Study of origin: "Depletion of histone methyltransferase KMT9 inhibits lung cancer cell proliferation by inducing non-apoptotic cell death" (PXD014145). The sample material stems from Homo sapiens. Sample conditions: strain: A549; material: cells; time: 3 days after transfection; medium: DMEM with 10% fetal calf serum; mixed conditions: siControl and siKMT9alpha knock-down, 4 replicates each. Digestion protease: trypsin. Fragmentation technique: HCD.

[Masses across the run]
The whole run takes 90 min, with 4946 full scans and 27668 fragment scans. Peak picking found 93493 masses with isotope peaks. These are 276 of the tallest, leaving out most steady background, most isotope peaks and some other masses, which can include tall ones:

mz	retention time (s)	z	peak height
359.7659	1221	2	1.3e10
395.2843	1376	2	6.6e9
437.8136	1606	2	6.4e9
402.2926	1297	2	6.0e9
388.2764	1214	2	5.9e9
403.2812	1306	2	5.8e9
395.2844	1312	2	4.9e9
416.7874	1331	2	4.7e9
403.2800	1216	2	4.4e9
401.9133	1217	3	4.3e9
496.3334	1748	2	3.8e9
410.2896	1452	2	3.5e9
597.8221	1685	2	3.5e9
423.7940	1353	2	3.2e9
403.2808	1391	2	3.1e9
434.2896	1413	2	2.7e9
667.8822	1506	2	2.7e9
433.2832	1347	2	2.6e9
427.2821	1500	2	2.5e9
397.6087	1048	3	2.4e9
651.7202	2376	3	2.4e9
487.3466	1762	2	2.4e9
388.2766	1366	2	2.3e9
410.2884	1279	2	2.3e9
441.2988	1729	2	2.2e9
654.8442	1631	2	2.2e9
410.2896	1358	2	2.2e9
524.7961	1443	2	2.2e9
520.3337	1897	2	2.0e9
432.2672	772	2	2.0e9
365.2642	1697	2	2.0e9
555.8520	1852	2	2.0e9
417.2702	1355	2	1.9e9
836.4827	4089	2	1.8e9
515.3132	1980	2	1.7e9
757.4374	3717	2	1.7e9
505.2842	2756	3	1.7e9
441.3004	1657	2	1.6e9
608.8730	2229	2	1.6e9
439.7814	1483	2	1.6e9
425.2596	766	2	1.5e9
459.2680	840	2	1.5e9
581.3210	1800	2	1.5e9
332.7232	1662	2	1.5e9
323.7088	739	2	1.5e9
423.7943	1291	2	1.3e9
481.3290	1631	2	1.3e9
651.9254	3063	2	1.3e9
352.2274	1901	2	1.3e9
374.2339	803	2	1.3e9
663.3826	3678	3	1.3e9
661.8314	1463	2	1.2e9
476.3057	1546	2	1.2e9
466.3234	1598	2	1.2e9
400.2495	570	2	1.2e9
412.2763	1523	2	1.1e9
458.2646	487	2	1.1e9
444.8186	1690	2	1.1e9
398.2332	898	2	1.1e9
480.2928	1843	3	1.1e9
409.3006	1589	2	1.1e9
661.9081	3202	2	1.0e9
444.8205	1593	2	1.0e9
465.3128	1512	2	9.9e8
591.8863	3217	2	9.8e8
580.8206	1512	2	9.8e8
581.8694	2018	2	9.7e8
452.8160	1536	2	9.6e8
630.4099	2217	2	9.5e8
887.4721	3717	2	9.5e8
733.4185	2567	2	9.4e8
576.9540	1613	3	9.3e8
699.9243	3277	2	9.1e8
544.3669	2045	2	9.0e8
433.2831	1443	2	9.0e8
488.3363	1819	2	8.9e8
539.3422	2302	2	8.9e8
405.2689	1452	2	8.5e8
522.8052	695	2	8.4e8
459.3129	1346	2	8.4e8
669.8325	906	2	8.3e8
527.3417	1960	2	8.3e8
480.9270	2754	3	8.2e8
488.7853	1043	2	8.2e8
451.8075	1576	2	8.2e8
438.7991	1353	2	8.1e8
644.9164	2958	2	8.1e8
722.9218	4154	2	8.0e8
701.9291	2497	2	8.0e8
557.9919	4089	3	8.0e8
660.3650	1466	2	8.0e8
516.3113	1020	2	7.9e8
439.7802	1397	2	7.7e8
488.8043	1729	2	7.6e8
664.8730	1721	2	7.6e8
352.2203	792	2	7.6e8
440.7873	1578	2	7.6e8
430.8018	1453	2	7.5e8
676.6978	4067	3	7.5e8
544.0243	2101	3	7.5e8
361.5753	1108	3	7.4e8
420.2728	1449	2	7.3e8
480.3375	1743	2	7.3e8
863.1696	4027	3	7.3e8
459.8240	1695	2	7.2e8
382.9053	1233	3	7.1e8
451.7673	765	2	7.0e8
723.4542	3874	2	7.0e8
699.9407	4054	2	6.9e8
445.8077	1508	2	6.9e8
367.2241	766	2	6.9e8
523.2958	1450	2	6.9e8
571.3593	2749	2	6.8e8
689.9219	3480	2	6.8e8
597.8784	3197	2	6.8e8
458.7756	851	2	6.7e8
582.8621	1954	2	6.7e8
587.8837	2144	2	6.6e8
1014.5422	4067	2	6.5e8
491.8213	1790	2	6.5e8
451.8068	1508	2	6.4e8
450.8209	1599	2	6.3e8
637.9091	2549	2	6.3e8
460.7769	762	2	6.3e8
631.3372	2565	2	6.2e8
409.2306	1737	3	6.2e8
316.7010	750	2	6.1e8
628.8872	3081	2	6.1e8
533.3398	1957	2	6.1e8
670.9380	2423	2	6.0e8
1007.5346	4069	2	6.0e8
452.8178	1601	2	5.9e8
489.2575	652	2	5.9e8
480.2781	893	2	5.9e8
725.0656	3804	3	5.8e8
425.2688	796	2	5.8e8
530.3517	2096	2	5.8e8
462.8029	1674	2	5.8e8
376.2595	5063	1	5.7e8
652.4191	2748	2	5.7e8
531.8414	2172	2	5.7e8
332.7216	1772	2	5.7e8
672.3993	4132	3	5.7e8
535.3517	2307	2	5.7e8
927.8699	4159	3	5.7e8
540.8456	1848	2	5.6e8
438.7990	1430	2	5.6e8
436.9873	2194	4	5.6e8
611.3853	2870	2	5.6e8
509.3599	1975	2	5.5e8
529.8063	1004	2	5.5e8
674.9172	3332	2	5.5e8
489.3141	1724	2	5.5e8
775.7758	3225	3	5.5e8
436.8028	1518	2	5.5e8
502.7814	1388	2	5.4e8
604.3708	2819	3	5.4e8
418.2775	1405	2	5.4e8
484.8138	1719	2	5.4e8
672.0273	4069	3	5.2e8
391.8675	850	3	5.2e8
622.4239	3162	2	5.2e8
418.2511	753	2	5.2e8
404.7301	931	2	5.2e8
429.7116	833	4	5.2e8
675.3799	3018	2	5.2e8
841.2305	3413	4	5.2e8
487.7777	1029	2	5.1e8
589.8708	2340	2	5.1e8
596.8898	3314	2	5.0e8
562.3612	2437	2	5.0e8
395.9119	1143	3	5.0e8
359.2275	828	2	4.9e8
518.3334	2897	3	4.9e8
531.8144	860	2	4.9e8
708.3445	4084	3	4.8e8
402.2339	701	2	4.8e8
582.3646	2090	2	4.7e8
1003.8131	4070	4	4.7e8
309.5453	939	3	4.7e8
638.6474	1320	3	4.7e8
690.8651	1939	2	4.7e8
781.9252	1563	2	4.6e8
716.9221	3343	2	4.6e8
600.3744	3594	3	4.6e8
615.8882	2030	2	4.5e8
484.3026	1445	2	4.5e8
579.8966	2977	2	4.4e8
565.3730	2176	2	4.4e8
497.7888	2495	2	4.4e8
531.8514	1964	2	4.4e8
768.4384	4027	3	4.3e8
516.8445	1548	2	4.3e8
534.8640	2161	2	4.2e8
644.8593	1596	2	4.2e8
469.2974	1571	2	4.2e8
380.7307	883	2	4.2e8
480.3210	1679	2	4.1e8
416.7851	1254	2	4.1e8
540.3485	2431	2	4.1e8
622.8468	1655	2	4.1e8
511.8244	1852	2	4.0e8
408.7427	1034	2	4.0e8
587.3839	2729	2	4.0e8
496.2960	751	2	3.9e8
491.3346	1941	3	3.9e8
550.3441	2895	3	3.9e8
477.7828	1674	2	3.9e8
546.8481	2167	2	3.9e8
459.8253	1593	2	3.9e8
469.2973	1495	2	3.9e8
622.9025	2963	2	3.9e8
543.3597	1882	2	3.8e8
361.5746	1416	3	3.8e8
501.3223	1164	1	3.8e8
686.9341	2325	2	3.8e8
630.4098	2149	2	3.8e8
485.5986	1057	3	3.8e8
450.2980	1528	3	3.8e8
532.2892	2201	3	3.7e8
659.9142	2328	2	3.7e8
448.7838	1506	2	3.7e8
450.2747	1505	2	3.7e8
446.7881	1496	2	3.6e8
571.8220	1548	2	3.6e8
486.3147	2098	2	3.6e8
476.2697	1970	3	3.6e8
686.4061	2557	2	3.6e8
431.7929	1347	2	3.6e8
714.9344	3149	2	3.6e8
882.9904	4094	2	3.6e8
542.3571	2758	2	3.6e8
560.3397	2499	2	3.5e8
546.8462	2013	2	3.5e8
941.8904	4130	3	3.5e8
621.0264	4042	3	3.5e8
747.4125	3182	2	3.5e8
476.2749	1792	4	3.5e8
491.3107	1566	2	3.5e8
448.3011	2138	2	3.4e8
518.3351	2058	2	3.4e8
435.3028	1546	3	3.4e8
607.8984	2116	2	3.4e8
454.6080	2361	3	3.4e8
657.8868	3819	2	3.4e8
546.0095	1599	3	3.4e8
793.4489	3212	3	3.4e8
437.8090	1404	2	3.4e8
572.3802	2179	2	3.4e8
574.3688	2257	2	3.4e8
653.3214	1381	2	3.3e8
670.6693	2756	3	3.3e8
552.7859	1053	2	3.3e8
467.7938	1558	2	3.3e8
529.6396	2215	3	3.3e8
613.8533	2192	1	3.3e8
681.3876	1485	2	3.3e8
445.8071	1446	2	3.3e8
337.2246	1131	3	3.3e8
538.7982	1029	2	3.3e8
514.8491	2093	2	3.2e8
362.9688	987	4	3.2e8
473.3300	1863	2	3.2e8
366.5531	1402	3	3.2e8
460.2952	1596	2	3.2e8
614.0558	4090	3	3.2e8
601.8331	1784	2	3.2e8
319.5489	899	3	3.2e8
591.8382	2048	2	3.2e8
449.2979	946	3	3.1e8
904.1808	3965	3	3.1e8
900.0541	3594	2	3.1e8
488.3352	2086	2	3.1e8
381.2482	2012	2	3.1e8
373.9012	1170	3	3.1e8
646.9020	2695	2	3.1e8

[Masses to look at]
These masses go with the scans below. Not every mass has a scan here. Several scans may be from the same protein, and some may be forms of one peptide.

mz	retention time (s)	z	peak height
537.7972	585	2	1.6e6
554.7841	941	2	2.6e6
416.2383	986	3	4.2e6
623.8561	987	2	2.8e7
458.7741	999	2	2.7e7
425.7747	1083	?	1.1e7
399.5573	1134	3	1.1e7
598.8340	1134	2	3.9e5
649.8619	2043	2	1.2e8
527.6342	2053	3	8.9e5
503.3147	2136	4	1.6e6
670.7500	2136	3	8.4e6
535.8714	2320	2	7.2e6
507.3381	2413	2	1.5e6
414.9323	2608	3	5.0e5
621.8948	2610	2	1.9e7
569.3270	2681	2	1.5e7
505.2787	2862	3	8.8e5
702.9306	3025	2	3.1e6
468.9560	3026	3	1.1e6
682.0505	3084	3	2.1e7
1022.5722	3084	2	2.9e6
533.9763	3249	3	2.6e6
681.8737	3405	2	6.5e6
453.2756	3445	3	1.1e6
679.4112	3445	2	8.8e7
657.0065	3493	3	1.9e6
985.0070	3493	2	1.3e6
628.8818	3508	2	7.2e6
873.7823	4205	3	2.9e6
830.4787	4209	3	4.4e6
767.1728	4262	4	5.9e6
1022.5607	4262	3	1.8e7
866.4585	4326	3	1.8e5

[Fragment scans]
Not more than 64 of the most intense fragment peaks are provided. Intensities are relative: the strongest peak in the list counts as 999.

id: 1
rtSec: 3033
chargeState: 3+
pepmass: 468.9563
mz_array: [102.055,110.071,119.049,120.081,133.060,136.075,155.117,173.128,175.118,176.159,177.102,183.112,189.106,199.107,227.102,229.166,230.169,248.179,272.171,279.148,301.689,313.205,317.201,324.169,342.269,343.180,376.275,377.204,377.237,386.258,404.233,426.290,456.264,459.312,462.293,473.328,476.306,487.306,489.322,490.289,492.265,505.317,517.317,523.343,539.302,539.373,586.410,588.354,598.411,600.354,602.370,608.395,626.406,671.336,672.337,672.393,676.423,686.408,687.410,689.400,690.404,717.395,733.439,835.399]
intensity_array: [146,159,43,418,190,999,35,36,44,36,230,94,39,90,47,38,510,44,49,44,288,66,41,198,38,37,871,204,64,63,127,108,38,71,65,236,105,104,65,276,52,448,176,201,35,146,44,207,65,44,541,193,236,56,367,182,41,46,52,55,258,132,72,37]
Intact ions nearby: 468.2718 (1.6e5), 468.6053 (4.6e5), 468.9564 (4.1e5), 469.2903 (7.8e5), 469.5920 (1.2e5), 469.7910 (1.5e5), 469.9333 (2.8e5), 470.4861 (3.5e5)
Matched peaks:
102.055  imm E
230.169  whole tag
301.689  y3²⁺
376.275  y1
377.204  b1
426.290  b2-CH4SO
462.293  a2
487.306  y2-H2O
490.289  b2
505.317  y2
539.373  b3-CH4SO
602.370  y3
626.406  b4-CH4SO
672.393  b4-H2O
690.404  b4
First choice: (+229.16)-M(+15.99)LLSLPEK(+229.16) (99%)
Protein: Cell cycle and apoptosis regulator protein 2 (CCAR2, Q8N163)

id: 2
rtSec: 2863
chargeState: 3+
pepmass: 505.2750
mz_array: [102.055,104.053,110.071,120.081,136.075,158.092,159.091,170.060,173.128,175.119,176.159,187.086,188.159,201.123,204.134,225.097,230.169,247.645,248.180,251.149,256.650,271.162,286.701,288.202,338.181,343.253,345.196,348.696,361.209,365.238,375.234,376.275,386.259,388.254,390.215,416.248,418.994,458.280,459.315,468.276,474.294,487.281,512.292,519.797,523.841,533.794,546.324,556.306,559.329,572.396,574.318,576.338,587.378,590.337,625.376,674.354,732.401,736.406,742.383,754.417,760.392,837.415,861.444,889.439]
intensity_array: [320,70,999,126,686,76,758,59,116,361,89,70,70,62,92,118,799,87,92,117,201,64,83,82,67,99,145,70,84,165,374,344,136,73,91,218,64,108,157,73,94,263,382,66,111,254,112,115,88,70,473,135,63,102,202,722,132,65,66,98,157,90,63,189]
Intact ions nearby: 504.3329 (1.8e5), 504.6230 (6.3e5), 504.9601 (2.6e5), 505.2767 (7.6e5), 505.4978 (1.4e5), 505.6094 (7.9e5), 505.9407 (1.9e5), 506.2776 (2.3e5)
Matched peaks:
102.055  imm E
110.071  imm H
158.092  y1-NH3
159.091  imm W
173.128  int. SL-CO
175.119  y1
201.123  int. SL
225.097  int. HS
230.169  whole tag
247.645  y4-H2O²⁺
251.149  int. LH
256.650  y4²⁺
288.202  y2
338.181  int. LHS
375.234  y3
388.254  a1
416.248  b1
487.281  b2
512.292  y4
546.324  a3
556.306  b3-H2O
574.318  b3
625.376  y5
732.401  a4
736.406  y6-H2O
742.383  b4-H2O
754.417  y6
760.392  b4
861.444  a5
889.439  b5
First choice: (+229.16)-WASWELHSLR (99%)
Protein: Zinc finger protein 24 (ZNF24, P17028)

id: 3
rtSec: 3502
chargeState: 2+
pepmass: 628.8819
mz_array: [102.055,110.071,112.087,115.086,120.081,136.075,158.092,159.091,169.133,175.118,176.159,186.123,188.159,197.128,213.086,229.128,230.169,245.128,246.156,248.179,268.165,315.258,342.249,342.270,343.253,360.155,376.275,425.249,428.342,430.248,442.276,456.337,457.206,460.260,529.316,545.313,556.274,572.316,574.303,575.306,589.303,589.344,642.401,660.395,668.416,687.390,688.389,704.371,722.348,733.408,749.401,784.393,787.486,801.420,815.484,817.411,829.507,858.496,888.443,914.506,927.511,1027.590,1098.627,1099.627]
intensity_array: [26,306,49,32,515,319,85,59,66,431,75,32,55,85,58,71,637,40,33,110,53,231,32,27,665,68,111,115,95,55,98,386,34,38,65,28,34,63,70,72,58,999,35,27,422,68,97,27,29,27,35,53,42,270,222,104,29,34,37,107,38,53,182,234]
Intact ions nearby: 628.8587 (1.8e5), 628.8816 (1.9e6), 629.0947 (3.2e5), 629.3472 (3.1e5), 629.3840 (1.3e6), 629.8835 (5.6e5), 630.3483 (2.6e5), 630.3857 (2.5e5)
Matched peaks:
112.087  imm R-NH3
120.081  imm F
158.092  y1-NH3
169.133  int. PV-CO
175.118  y1
197.128  int. PV
213.086  int. PD
229.128  y2-NH3
230.169  whole tag
245.128  int. FP
246.156  y2
268.165  int. PVA
315.258  a1
343.253  b1
360.155  int. PDF
425.249  y4-NH3
428.342  a2
442.276  y4
456.337  b2
457.206  int. PDFP
556.274  int. PDFPV
572.316  y5-NH3
589.344  y5
668.416  b4
704.371  y6
784.393  y7-NH3
787.486  a5
801.420  y7
815.484  b5
914.506  y8
First choice: (+229.16)-LIPDFPVAR (99%)
Protein: ATPase WRNIP1 (WRNIP1, Q96S55)

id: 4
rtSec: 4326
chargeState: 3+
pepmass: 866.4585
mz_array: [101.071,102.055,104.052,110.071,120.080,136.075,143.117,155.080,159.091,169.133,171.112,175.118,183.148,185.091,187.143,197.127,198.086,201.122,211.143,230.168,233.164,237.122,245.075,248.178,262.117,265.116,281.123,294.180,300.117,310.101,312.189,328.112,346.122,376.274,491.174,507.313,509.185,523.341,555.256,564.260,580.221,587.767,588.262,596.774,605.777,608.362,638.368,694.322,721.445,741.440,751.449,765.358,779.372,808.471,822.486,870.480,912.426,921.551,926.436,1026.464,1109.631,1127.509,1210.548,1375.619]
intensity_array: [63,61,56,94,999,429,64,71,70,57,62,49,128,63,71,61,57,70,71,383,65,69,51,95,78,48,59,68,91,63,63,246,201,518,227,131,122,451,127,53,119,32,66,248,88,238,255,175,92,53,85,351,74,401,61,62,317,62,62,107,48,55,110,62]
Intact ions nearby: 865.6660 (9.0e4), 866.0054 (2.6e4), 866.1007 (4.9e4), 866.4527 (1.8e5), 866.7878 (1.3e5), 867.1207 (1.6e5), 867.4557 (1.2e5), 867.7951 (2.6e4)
Matched peaks:
120.080  imm F
143.117  int. IG-CO
171.112  int. IG
201.122  int. IS
230.168  whole tag
262.117  int. FN
376.274  y1
523.341  y2
638.368  y3
694.322  b4
751.449  y4
765.358  b5
808.471  y5
912.426  b6
921.551  y6
1026.464  b7
1109.631  y8
1127.509  b8
1210.548  b9-H2O
1375.619  b10
First choice: (+229.16)-FSDDAFNTTFISTIGIDFK(+229.16) (99%)
Protein: Ras-related protein Rab-10 (RAB10, P61026)

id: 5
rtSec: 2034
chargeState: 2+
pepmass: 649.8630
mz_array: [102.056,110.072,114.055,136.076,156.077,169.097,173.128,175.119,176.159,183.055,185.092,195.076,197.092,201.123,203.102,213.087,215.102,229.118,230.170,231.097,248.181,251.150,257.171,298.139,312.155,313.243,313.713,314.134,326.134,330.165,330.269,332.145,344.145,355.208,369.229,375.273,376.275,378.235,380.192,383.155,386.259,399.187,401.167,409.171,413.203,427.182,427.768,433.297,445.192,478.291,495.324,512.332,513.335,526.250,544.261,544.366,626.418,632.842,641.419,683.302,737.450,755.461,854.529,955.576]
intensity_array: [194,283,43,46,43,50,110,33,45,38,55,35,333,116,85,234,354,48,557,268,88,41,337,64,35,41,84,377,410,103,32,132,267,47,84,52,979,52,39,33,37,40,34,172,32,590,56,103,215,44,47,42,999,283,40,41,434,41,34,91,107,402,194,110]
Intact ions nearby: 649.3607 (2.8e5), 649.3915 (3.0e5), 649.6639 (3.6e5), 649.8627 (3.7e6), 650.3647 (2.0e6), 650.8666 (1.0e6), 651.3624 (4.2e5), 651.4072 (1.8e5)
Matched peaks:
102.056  imm E
110.072  imm H
114.055  b1
173.128  int. TV-CO
197.092  b2-H2O
201.123  int. TV
203.102  int. TE-CO
213.087  int. TE-H2O
215.102  b2
229.118  int. VE
230.170  whole tag
231.097  int. TE
251.150  int. LH
312.155  int. ETV-H2O
314.134  int. TET-H2O
326.134  b3-H2O
330.165  int. ETV
332.145  int. TET
344.145  b3
369.229  y4-H2O²⁺
376.275  y1
378.235  y4²⁺
380.192  int. ELH
427.182  b4-H2O
427.768  y5²⁺
445.192  b4
478.291  y6²⁺
495.324  y2-H2O
513.335  y2
526.250  b5-H2O
544.261  b5
626.418  y3
737.450  y4-H2O
755.461  y4
854.529  y5
955.576  y6
First choice: (+42.01)-ATETVELHK(+229.16) (99%)
Protein: SAP domain-containing ribonucleoprotein (SARNP, P82979)

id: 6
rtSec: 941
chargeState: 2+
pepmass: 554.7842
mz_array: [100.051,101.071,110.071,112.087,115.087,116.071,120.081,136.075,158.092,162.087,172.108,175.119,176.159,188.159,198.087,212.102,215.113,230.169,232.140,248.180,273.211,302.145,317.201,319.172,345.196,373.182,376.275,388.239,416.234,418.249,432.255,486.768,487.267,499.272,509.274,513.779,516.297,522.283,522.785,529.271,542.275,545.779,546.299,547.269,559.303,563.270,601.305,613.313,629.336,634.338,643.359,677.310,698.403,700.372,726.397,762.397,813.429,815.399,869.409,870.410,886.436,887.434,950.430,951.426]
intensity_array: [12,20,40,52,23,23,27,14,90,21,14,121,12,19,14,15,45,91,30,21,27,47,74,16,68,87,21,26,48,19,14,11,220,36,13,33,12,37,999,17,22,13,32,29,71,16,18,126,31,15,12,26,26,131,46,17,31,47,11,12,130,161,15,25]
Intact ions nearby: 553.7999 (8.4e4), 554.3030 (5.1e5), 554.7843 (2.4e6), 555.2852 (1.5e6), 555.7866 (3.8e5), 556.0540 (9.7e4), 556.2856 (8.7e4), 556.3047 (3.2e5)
Matched peaks:
112.087  imm R-NH3
158.092  y1-NH3
175.119  y1
215.113  y2-NH3
230.169  whole tag
232.140  y2
302.145  y3-NH3
317.201  a1
319.172  y3
345.196  b1
388.239  a2
416.234  b2
432.255  y4
499.272  b3-CH4SO
522.785  precursor-CH4SO²⁺
529.271  y5-NH3
545.779  precursor-H2O²⁺
546.299  y5
563.270  b3
613.313  b4-CH4SO
629.336  y6-CH4SO
677.310  b4
700.372  y7-CH4SO
726.397  b5-CH4SO
813.429  b6-CH4SO
First choice: (+229.16)-DAM(+15.99)NLSGR (99%)
Protein: Serine/threonine-protein kinase WNK1 (WNK1, Q9H4A3)

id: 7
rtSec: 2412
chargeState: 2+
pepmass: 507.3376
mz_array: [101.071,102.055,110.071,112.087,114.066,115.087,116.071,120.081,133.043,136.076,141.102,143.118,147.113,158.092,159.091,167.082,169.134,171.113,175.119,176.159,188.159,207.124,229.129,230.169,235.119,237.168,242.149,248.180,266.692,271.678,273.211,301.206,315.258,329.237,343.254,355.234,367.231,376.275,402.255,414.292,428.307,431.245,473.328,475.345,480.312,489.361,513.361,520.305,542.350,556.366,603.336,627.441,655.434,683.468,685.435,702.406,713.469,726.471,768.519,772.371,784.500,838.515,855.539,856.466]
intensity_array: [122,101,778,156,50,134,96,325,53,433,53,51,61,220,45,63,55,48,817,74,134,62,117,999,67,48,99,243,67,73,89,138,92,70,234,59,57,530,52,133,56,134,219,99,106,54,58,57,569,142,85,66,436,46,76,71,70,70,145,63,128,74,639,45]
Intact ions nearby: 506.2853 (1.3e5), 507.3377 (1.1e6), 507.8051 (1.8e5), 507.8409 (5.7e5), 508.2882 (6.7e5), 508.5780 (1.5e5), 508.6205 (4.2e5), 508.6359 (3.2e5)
Matched peaks:
101.071  imm Q
112.087  imm R-NH3
158.092  y1-NH3
175.119  y1
229.129  y2-NH3
230.169  whole tag
273.211  a1
301.206  b1
355.234  int. IQL
414.292  b2
542.350  b3
627.441  a4
655.434  b4
713.469  y6
768.519  b5
First choice: (+229.16)-AIQLIAR (85%); alternatively (+229.16)-ALQIIAR (5%); alternatively (+229.16)-ALQLLAR (5%)
The I/L forms fit the peaks equally well.
Protein: Phosphoglucomutase-1 (PGM1, P36871) (or a close relative)

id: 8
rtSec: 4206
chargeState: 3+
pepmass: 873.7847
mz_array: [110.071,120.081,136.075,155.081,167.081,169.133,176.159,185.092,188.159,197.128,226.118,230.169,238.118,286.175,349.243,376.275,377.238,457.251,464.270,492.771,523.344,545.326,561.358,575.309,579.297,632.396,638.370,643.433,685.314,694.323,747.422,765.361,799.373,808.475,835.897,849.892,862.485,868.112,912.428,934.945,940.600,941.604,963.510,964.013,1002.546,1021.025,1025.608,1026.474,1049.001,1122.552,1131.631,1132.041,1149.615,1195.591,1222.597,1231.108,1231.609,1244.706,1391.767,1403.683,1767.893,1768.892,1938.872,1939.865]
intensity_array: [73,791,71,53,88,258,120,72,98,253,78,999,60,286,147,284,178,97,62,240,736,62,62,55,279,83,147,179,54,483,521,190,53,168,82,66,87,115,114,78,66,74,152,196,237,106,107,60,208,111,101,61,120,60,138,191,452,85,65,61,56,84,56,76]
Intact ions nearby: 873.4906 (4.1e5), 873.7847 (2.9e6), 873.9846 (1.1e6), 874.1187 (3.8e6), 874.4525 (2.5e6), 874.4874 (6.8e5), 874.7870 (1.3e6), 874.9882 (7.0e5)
Matched peaks: none made
First choice: no confident match

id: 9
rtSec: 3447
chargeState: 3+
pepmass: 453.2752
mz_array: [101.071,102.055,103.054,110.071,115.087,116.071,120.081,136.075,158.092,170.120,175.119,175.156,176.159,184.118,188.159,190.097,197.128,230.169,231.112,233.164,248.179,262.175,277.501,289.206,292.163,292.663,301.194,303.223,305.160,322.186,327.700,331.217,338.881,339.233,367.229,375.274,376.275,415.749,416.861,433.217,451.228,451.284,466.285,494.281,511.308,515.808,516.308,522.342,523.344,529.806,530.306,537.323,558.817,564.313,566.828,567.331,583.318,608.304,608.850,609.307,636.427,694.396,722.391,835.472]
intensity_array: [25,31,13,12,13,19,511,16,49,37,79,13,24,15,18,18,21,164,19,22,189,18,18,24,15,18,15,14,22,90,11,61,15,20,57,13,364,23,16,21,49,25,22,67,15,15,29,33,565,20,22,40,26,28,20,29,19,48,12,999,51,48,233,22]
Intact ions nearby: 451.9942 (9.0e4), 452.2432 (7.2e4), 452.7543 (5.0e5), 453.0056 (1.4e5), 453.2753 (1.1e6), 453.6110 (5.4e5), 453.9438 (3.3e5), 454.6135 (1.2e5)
Matched peaks:
120.081  imm F
136.075  imm Y
230.169  whole tag
262.175  y2²⁺
303.223  a1
331.217  b1
376.275  y1
466.285  a2
494.281  b2
523.344  y2
609.307  b3
636.427  y3
694.396  a4
722.391  b4
835.472  b5
First choice: (+229.16)-TYDLLFK(+229.16) (99%)
Protein: Ras-related protein Rab-10 (RAB10, P61026)

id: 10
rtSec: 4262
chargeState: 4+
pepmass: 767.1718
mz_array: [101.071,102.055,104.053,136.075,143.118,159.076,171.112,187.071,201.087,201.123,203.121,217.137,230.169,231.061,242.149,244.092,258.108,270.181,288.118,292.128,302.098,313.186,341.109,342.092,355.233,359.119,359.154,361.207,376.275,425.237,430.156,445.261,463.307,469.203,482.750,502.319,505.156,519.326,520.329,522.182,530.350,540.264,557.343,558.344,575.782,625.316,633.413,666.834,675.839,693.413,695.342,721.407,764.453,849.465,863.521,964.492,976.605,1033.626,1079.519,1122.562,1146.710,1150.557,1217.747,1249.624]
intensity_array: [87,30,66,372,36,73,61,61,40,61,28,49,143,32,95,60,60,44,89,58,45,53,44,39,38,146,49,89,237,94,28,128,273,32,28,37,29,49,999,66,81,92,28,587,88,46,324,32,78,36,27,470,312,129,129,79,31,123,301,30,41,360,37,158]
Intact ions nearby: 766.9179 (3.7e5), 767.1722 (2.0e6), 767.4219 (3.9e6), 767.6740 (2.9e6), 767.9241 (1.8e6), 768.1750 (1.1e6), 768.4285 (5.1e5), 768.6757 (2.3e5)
Matched peaks:
101.071  imm Q
102.055  imm E
104.053  imm M
136.075  imm Y
143.118  int. AV-CO
159.076  int. TG
171.112  int. AV
187.071  int. DA
201.087  int. EA
201.123  int. VT
230.169  whole tag
231.061  int. DD
242.149  int. AGL
244.092  int. QD
258.108  int. GEA
270.181  int. GLV
288.118  int. TGE
292.128  int. YQ
302.098  int. DDA
313.186  int. AAGL
355.233  int. GLAL
359.119  int. QDD
359.154  int. TGEA
376.275  y1
430.156  int. QDDA
445.261  b2
463.307  y2
502.319  y3-H2O
520.329  y3
522.182  int. YQDD
530.350  a3
558.344  b3
633.413  y4
693.413  a4
721.407  b4
764.453  y5
849.465  b5
863.521  y6
964.492  b6
976.605  y7
1033.626  y8
1079.519  b7
1122.562  a8
1146.710  y9
1150.557  b8
1217.747  y10
1249.624  b9
First choice: (+229.16)-TNLYQDDAVTGEAAGLALGLVMLGSK(+229.16) (99%)
Protein: 26S proteasome non-ATPase regulatory subunit 1 (PSMD1, Q99460)

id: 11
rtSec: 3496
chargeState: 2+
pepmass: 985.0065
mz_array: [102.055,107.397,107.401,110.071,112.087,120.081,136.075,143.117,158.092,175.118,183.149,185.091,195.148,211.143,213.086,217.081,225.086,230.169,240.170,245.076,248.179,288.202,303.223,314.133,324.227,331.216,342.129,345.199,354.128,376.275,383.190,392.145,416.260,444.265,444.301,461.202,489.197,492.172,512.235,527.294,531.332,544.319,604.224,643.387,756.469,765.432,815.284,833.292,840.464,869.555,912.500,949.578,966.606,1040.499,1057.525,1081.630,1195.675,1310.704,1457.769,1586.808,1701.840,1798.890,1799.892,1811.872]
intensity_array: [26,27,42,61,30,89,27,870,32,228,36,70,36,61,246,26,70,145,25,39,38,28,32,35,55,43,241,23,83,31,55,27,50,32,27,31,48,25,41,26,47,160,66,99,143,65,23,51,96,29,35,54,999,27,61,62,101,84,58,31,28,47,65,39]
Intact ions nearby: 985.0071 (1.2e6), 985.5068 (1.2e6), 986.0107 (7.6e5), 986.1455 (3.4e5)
Matched peaks:
102.055  imm E
112.087  imm R-NH3
120.081  imm F
158.092  y1-NH3
175.118  y1
230.169  whole tag
303.223  a1
331.216  b1
444.301  b2
531.332  b3
765.432  b5
912.500  b6
1040.499  y10-NH3
1057.525  y10
First choice: (+229.16)-TLSFSFPPNTVTGSER (90%)
Protein: CD109 antigen (CD109, Q6YHK3)

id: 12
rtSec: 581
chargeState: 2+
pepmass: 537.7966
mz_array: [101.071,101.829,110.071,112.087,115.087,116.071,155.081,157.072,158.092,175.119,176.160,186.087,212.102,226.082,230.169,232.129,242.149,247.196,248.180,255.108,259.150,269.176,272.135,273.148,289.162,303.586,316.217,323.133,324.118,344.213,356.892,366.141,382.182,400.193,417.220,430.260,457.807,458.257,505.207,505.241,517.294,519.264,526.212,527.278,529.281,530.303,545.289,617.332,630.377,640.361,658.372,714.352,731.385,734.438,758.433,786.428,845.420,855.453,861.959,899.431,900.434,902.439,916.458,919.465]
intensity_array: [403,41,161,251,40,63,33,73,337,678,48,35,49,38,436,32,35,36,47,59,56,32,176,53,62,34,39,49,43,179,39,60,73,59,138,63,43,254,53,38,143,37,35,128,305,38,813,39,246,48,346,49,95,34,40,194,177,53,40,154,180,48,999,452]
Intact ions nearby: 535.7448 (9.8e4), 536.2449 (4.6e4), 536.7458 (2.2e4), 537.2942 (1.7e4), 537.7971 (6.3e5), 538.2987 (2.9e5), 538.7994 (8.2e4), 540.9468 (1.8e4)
Matched peaks:
101.071  imm Q
112.087  imm R-NH3
158.092  y1-NH3
175.119  y1
230.169  whole tag
242.149  int. IQ
272.135  y2-NH3
289.162  y2
316.217  a1
344.213  b1
400.193  y3-NH3
417.220  y3
430.260  a2
458.257  b2
517.294  a3
527.278  b3-H2O
529.281  precursor-NH3²⁺
530.303  y4
545.289  b3
617.332  y5
630.377  a4
640.361  b4-H2O
658.372  b4
714.352  y6-NH3
731.385  y6
758.433  a5
786.428  b5
First choice: (+229.16)-NNSIQNR (99%)
Protein: Syntaxin-16 (STX16, O14662)

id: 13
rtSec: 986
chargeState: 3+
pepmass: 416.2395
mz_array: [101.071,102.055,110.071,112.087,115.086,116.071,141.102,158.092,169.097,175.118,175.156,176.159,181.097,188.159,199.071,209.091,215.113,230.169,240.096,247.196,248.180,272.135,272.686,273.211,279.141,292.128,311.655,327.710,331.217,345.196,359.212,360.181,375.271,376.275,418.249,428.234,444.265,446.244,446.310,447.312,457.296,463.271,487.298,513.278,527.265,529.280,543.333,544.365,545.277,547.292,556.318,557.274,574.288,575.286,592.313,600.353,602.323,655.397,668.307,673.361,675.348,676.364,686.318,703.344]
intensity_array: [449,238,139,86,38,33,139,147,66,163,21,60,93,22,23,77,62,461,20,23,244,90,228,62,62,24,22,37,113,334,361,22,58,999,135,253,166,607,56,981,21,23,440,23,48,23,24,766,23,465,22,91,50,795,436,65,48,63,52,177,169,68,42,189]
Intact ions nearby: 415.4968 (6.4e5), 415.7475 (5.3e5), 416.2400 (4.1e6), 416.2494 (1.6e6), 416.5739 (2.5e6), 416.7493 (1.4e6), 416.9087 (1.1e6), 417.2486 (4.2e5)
Matched peaks:
101.071  imm Q
102.055  imm E
141.102  int. PA-CO
169.097  int. PA
230.169  whole tag
272.686  y3²⁺
331.217  a1
359.212  b1
376.275  y1
418.249  a2
428.234  b2-H2O
446.244  b2
447.312  y2
544.365  y3
547.292  a3
557.274  b3-H2O
575.286  b3
655.397  y4-NH3
675.348  a4
686.318  b4-NH3
703.344  b4
First choice: (+229.16)-ESEQPAK(+229.16) (98%)
Protein: Nuclear pore complex protein Nup153 (NUP153, P49790)

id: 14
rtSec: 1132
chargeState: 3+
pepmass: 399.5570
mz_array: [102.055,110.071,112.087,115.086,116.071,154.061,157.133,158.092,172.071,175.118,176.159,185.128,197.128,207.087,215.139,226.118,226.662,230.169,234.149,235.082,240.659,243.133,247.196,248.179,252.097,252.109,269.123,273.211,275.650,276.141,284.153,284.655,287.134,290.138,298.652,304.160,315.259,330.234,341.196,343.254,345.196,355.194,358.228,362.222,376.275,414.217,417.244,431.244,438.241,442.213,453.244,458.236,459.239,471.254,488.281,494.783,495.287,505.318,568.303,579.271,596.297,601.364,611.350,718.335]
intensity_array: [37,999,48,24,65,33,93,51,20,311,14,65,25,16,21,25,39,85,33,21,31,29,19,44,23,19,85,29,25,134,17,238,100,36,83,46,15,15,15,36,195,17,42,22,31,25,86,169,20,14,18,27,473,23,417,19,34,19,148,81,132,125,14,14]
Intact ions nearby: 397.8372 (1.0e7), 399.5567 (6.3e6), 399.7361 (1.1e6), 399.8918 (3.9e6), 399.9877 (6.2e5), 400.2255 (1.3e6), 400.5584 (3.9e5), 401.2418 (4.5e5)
Matched peaks:
102.055  imm E
110.071  imm H
112.087  imm R-NH3
157.133  int. LA-CO
158.092  y1-NH3
175.118  y1
185.128  int. LA
215.139  int. IE-CO
230.169  whole tag
243.133  int. IE
252.109  int. NH
287.134  y2-NH3
290.138  b3-NH3²⁺
298.652  b3²⁺
304.160  y2
345.196  b1
355.194  b4²⁺
417.244  y3
431.244  a2
442.213  b2-NH3
459.239  b2
471.254  y4-NH3
488.281  y4
568.303  a3
579.271  b3-NH3
596.297  b3
601.364  y5
First choice: (+229.16)-DNHLAIER (99%)
Protein: Band 4.1-like protein 1 (EPB41L1, Q9H4G0)

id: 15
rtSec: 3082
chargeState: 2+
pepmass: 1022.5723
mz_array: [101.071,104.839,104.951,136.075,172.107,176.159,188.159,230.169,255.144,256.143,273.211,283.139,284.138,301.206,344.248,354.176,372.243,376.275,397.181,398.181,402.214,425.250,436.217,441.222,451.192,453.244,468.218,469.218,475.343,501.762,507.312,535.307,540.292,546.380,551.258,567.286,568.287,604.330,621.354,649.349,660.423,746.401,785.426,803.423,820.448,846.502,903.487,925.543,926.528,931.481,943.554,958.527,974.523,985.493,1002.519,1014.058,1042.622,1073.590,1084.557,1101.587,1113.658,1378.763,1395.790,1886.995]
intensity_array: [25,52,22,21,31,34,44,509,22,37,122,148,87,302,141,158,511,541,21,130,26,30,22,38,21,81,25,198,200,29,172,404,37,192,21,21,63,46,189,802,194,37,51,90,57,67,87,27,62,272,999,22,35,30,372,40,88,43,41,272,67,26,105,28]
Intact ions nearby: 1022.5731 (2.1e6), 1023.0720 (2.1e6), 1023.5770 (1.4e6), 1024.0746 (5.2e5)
Matched peaks:
101.071  imm Q
136.075  imm Y
230.169  whole tag
256.143  int. PW-CO
273.211  a1
283.139  int. PGQ
284.138  int. PW
301.206  b1
344.248  a2
354.176  int. PGQA
372.243  b2
376.275  y1
397.181  int. NPGQ
398.181  int. PWN
453.244  int. PGQAV
469.218  int. PWNA
475.343  y2
507.312  a3
535.307  b3
546.380  y3
568.287  int. PWNAV
621.354  a4
649.349  b4
660.423  y4
746.401  b5
803.423  b6
846.502  y5
903.487  a7
926.528  y6-NH3
931.481  b7
943.554  y6
974.523  a8
985.493  b8-NH3
1002.519  b8
1014.058  precursor-NH3²⁺
1042.622  y7
1073.590  a9
1084.557  b9-NH3
1101.587  b9
1113.658  y8
1378.763  y11-NH3
1395.790  y11
First choice: (+229.16)-AAYNPGQAVPWNAVK(+229.16) (99%)
Protein: Cell cycle and apoptosis regulator protein 2 (CCAR2, Q8N163)

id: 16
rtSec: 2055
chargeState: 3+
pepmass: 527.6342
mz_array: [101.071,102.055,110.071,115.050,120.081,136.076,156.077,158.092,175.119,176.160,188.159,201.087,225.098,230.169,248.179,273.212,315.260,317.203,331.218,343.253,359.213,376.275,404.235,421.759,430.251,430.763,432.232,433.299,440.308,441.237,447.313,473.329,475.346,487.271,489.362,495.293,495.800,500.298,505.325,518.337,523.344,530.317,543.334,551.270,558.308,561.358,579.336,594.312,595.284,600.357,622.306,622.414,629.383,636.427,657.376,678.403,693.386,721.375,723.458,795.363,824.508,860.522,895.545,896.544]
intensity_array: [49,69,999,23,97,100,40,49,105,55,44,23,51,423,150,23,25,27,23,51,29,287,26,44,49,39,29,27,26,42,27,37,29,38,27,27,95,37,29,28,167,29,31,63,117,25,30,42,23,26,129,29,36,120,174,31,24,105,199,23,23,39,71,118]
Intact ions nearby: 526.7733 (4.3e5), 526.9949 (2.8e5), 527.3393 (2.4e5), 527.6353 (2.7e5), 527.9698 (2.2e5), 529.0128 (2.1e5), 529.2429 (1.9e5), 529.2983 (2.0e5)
Matched peaks:
110.071  imm H
120.081  imm F
225.098  int. HS
230.169  whole tag
317.203  b1
376.275  y1
404.235  b2
421.759  y5-H2O²⁺
430.763  y5²⁺
487.271  b3-CH4SO
523.344  y2
551.270  b3
558.308  b4-CH4SO
594.312  b9-H2O²⁺
622.306  b4
636.427  y3
657.376  b5-CH4SO
721.375  b5
723.458  y4
860.522  y5
First choice: (+229.16)-SSM(+15.99)AVHSLFK(+229.16) (99%)
Protein: CD109 antigen (CD109, Q6YHK3)

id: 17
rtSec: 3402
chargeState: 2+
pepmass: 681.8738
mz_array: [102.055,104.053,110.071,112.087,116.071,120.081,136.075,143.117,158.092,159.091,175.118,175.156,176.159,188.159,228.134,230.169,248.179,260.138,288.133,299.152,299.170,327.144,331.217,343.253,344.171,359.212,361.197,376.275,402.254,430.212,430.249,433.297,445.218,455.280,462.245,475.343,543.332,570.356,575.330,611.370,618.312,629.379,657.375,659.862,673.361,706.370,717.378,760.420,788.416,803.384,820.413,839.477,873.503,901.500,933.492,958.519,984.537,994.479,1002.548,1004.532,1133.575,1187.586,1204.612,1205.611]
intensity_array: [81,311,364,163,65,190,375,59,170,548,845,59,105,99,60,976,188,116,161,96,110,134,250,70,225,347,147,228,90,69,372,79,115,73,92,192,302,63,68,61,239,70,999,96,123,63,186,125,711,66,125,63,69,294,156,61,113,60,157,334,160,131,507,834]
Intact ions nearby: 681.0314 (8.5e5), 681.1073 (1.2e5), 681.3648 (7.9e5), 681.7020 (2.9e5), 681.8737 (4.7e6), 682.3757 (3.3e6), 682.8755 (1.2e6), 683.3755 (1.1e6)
Matched peaks:
102.055  imm E
104.053  imm M
112.087  imm R-NH3
158.092  y1-NH3
159.091  imm W
175.118  y1
228.134  int. LN
230.169  whole tag
260.138  int. TW-CO
288.133  int. TW
299.170  int. ALN
331.217  a1
344.171  y2-NH3
359.212  b1
361.197  y2
402.254  a2
430.212  int. ALNM
430.249  b2
445.218  y3-NH3
462.245  y3
543.332  b3
575.330  y4
629.379  a4
657.375  b4
673.361  precursor-NH3²⁺
706.370  y5
760.420  a5
788.416  b5
803.384  y6-NH3
820.413  y6
873.503  a6
901.500  b6
933.492  y7
984.537  b7-H2O
1002.548  b7
1004.532  y8
First choice: (+229.16)-EALNMLTWR (99%)
Protein: CD109 antigen (CD109, Q6YHK3)

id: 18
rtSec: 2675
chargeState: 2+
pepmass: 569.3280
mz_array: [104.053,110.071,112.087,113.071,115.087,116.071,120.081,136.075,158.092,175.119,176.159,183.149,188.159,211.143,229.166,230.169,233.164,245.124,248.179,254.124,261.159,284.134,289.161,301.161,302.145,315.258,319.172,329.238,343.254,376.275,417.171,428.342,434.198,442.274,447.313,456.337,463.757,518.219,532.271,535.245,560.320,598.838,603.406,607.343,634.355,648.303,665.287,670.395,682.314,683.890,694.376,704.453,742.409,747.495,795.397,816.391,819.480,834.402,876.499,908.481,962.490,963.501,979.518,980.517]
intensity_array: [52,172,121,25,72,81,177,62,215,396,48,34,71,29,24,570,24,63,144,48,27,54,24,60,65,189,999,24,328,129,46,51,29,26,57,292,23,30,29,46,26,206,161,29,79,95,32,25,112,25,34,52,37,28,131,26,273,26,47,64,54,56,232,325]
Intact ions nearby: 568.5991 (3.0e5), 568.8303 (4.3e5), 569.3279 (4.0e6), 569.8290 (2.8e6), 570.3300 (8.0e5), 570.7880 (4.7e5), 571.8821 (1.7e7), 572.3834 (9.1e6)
Matched peaks:
112.087  imm R-NH3
120.081  imm F
158.092  y1-NH3
175.119  y1
230.169  whole tag
233.164  int. IF-CO
245.124  y2-NH3
261.159  int. IF
301.161  y3-H2O
302.145  y3-NH3
315.258  a1
319.172  y3
343.254  b1
417.171  y4-NH3
428.342  a2
434.198  y4
456.337  b2
518.219  y5-NH3
535.245  y5
560.320  precursor-H2O²⁺
603.406  b3
665.287  y6-NH3
682.314  y6
704.453  b4
795.397  y7
819.480  b5
876.499  b6
First choice: (+229.16)-LIFTDGSR (99%)
Protein: Phosphoglucomutase-1 (PGM1, P36871)

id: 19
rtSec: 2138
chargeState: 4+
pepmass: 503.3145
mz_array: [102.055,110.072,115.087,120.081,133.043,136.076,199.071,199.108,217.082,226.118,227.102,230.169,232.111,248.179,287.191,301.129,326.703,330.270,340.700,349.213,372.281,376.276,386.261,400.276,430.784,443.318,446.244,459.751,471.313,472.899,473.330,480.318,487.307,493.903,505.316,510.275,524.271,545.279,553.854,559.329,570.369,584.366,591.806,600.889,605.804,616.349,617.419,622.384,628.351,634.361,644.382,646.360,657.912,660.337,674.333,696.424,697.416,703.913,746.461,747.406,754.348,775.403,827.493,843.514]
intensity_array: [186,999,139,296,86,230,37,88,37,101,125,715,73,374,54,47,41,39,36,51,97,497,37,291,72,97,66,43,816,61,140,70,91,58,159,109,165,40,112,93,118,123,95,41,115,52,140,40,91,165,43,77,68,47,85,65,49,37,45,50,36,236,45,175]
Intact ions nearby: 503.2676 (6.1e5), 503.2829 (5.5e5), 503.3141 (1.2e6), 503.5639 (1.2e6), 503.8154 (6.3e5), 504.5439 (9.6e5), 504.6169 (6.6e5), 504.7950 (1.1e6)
Matched peaks:
102.055  imm E
230.169  whole tag
287.191  b1
372.281  a2
376.276  y1
400.276  b2
443.318  a3
471.313  b3
487.307  y2-NH3
584.366  b7²⁺
600.889  y6²⁺
617.419  y3
657.912  y7²⁺
696.424  b5
697.416  b9²⁺
746.461  y4
843.514  y5
First choice: (+229.16)-GLAPQNK(+229.16)PELQK(+229.16) (99%)
Protein: Protein FAM107B (FAM107B, Q9H098)

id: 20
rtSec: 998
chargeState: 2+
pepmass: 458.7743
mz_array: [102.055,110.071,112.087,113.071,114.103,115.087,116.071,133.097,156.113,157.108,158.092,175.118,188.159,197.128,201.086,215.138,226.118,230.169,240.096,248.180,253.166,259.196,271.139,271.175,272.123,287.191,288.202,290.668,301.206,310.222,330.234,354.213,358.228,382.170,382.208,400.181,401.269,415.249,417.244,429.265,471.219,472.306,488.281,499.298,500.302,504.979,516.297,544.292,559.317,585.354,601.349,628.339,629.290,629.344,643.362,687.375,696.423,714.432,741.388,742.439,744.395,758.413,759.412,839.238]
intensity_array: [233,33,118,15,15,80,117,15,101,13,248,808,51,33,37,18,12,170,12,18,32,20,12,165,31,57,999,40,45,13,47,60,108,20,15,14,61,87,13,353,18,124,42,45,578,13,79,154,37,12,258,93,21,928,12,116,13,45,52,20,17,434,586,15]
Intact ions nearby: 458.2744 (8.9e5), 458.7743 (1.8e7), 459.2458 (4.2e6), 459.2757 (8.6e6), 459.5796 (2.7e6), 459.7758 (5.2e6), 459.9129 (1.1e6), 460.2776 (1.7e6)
Matched peaks:
102.055  imm E
112.087  imm R-NH3
157.108  y1-H2O
158.092  y1-NH3
175.118  y1
201.086  int. AE
230.169  whole tag
259.196  a1
271.175  y2-NH3
272.123  int. AAE
287.191  b1
288.202  y2
330.234  a2
358.228  b2
401.269  a3
417.244  y3
429.265  b3
472.306  a4
488.281  y4
500.302  b4
559.317  y5
601.349  a5
629.344  b5
First choice: (+229.16)-GAAAEIR (99%)
Protein: Arpin (ARPIN, Q7Z6K5)

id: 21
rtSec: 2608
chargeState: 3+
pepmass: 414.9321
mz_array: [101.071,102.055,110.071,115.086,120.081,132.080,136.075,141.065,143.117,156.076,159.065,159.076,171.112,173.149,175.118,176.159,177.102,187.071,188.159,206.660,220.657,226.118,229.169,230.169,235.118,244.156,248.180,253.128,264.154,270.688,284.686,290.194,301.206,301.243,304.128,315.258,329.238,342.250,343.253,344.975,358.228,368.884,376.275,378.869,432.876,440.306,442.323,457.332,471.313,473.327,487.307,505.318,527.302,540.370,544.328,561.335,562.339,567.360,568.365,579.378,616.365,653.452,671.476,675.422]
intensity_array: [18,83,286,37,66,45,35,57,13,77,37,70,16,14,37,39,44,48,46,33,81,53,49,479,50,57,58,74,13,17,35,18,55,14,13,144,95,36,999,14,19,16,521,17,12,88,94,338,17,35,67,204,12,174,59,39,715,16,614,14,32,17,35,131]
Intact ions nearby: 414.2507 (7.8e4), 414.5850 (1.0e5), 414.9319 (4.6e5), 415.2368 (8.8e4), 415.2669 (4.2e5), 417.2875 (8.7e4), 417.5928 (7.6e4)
Matched peaks:
101.071  imm Q
102.055  imm E
143.117  int. LG-CO
159.076  int. GE-CO
171.112  int. LG
187.071  int. GE
226.118  int. PQ
230.169  whole tag
244.156  y2-H2O²⁺
315.258  a1
343.253  b1
376.275  y1
440.306  b2
487.307  y2-H2O
505.318  y2
540.370  a3
544.328  y3-H2O
562.339  y3
568.365  b3
675.422  y4
First choice: (+229.16)-LPQLGEK(+229.16) (99%)
Protein: Cell cycle and apoptosis regulator protein 2 (CCAR2, Q8N163)

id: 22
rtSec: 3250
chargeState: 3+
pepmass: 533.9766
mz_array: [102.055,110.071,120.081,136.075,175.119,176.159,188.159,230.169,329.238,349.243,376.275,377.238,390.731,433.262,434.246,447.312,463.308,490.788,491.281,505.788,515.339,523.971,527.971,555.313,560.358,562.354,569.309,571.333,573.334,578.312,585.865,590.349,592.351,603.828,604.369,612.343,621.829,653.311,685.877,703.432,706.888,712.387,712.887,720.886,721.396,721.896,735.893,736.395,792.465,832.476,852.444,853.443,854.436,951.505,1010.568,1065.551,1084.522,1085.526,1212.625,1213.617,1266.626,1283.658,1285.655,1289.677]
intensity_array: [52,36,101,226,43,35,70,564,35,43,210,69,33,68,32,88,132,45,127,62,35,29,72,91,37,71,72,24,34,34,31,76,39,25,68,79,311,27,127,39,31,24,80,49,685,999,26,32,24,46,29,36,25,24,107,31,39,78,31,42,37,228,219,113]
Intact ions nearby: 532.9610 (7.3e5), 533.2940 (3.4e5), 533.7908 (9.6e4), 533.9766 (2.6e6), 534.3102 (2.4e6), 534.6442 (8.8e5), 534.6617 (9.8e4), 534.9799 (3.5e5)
Matched peaks: none made
First choice: unknown

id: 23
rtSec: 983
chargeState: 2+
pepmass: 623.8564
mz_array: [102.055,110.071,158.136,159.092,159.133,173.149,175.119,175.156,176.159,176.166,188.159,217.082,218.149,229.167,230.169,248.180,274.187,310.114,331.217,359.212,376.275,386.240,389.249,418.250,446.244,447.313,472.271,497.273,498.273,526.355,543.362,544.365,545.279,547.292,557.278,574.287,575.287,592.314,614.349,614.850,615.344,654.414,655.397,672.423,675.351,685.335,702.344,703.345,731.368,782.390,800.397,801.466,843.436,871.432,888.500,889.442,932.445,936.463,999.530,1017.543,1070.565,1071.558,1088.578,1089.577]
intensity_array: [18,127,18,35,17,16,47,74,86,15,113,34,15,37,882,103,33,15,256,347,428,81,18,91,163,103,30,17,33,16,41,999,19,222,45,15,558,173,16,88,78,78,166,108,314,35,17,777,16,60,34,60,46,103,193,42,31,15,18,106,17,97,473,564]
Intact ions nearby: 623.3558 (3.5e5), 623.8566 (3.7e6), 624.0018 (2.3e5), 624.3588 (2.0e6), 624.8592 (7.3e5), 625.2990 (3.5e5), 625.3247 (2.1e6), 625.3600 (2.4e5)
The same neutral mass as scan 13, in a different charge state and at about the same time. Shared peaks include that scan's b1, b2, b3, b4, y1, y2 and y3.
Matched peaks:
102.055  imm E
217.082  int. SE
230.169  whole tag
331.217  a1
359.212  b1
376.275  y1
418.250  a2
446.244  b2
447.313  y2
526.355  y3-H2O
544.365  y3
547.292  a3
557.278  b3-H2O
575.287  b3
614.850  precursor-H2O²⁺
615.344  precursor-NH3²⁺
654.414  y4-H2O
655.397  y4-NH3
672.423  y4
675.351  a4
685.335  b4-H2O
703.345  b4
782.390  b5-H2O
800.397  b5
801.466  y5
843.436  a6
871.432  b6
888.500  y6
First choice: (+229.16)-ESEQPAK(+229.16) (99%)
Protein: Nuclear pore complex protein Nup153 (NUP153, P49790)

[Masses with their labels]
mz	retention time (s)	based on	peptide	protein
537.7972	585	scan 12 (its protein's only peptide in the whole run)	(+229.16)-NNSIQNR	STX16 (rests on one peptide)
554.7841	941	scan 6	(+229.16)-DAM(+15.99)NLSGR	WNK1
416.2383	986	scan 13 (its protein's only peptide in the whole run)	(+229.16)-ESEQPAK(+229.16)	NUP153 (rests on one peptide)
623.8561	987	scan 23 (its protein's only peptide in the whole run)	(+229.16)-ESEQPAK(+229.16)	NUP153 (rests on one peptide)
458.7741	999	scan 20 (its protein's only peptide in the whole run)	(+229.16)-GAAAEIR	ARPIN (rests on one peptide)
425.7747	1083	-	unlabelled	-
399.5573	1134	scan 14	(+229.16)-DNHLAIER	EPB41L1
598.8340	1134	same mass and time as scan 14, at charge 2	(+229.16)-DNHLAIER	EPB41L1
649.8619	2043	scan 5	(+42.01)-ATETVELHK(+229.16)	SARNP
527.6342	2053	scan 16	(+229.16)-SSM(+15.99)AVHSLFK(+229.16)	CD109
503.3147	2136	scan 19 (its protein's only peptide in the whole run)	(+229.16)-GLAPQNK(+229.16)PELQK(+229.16)	FAM107B (rests on one peptide)
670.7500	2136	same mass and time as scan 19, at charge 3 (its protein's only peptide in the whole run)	(+229.16)-GLAPQNK(+229.16)PELQK(+229.16)	FAM107B (rests on one peptide)
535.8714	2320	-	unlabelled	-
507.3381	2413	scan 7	(+229.16)-AIQLIAR	PGM1 (or a close relative)
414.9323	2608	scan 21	(+229.16)-LPQLGEK(+229.16)	CCAR2
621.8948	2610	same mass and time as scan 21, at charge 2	(+229.16)-LPQLGEK(+229.16)	CCAR2
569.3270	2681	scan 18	(+229.16)-LIFTDGSR	PGM1
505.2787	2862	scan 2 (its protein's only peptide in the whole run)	(+229.16)-WASWELHSLR	ZNF24 (rests on one peptide)
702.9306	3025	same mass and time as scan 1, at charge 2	(+229.16)-M(+15.99)LLSLPEK(+229.16)	CCAR2
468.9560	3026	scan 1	(+229.16)-M(+15.99)LLSLPEK(+229.16)	CCAR2
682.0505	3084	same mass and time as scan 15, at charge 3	(+229.16)-AAYNPGQAVPWNAVK(+229.16)	CCAR2
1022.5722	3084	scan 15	(+229.16)-AAYNPGQAVPWNAVK(+229.16)	CCAR2
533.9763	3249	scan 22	unlabelled	-
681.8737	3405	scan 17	(+229.16)-EALNMLTWR	CD109
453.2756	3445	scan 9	(+229.16)-TYDLLFK(+229.16)	RAB10
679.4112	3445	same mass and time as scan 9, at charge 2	(+229.16)-TYDLLFK(+229.16)	RAB10
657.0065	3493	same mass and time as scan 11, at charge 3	(+229.16)-TLSFSFPPNTVTGSER	CD109
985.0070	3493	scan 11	(+229.16)-TLSFSFPPNTVTGSER	CD109
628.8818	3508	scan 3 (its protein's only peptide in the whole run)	(+229.16)-LIPDFPVAR	WRNIP1 (rests on one peptide)
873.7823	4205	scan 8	unlabelled	-
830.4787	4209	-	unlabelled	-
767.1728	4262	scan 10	(+229.16)-TNLYQDDAVTGEAAGLALGLVMLGSK(+229.16)	PSMD1
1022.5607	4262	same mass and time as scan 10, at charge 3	(+229.16)-TNLYQDDAVTGEAAGLALGLVMLGSK(+229.16)	PSMD1
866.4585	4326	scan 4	(+229.16)-FSDDAFNTTFISTIGIDFK(+229.16)	RAB10

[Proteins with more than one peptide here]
- Scans 1, 15 and 21: 3 peptides of Cell cycle and apoptosis regulator protein 2 (CCAR2, Q8N163). These scans cover residues 87-93, 98-112 and 559-566 of its 923 residues.
- Scans 4 and 9: 2 peptides of Ras-related protein Rab-10 (RAB10, P61026). These scans cover residues 5-11 and 29-47 of its 200 residues.
- Scans 7 and 18: 2 peptides of Phosphoglucomutase-1 (PGM1, P36871). These scans cover residues 70-76 and 492-499 of its 562 residues. 1 of the peptides could also come from a close relative.
- Scans 11, 16 and 17: 3 peptides of CD109 antigen (CD109, Q6YHK3). These scans cover residues 452-461, 879-894 and 1106-1114 of its 1445 residues.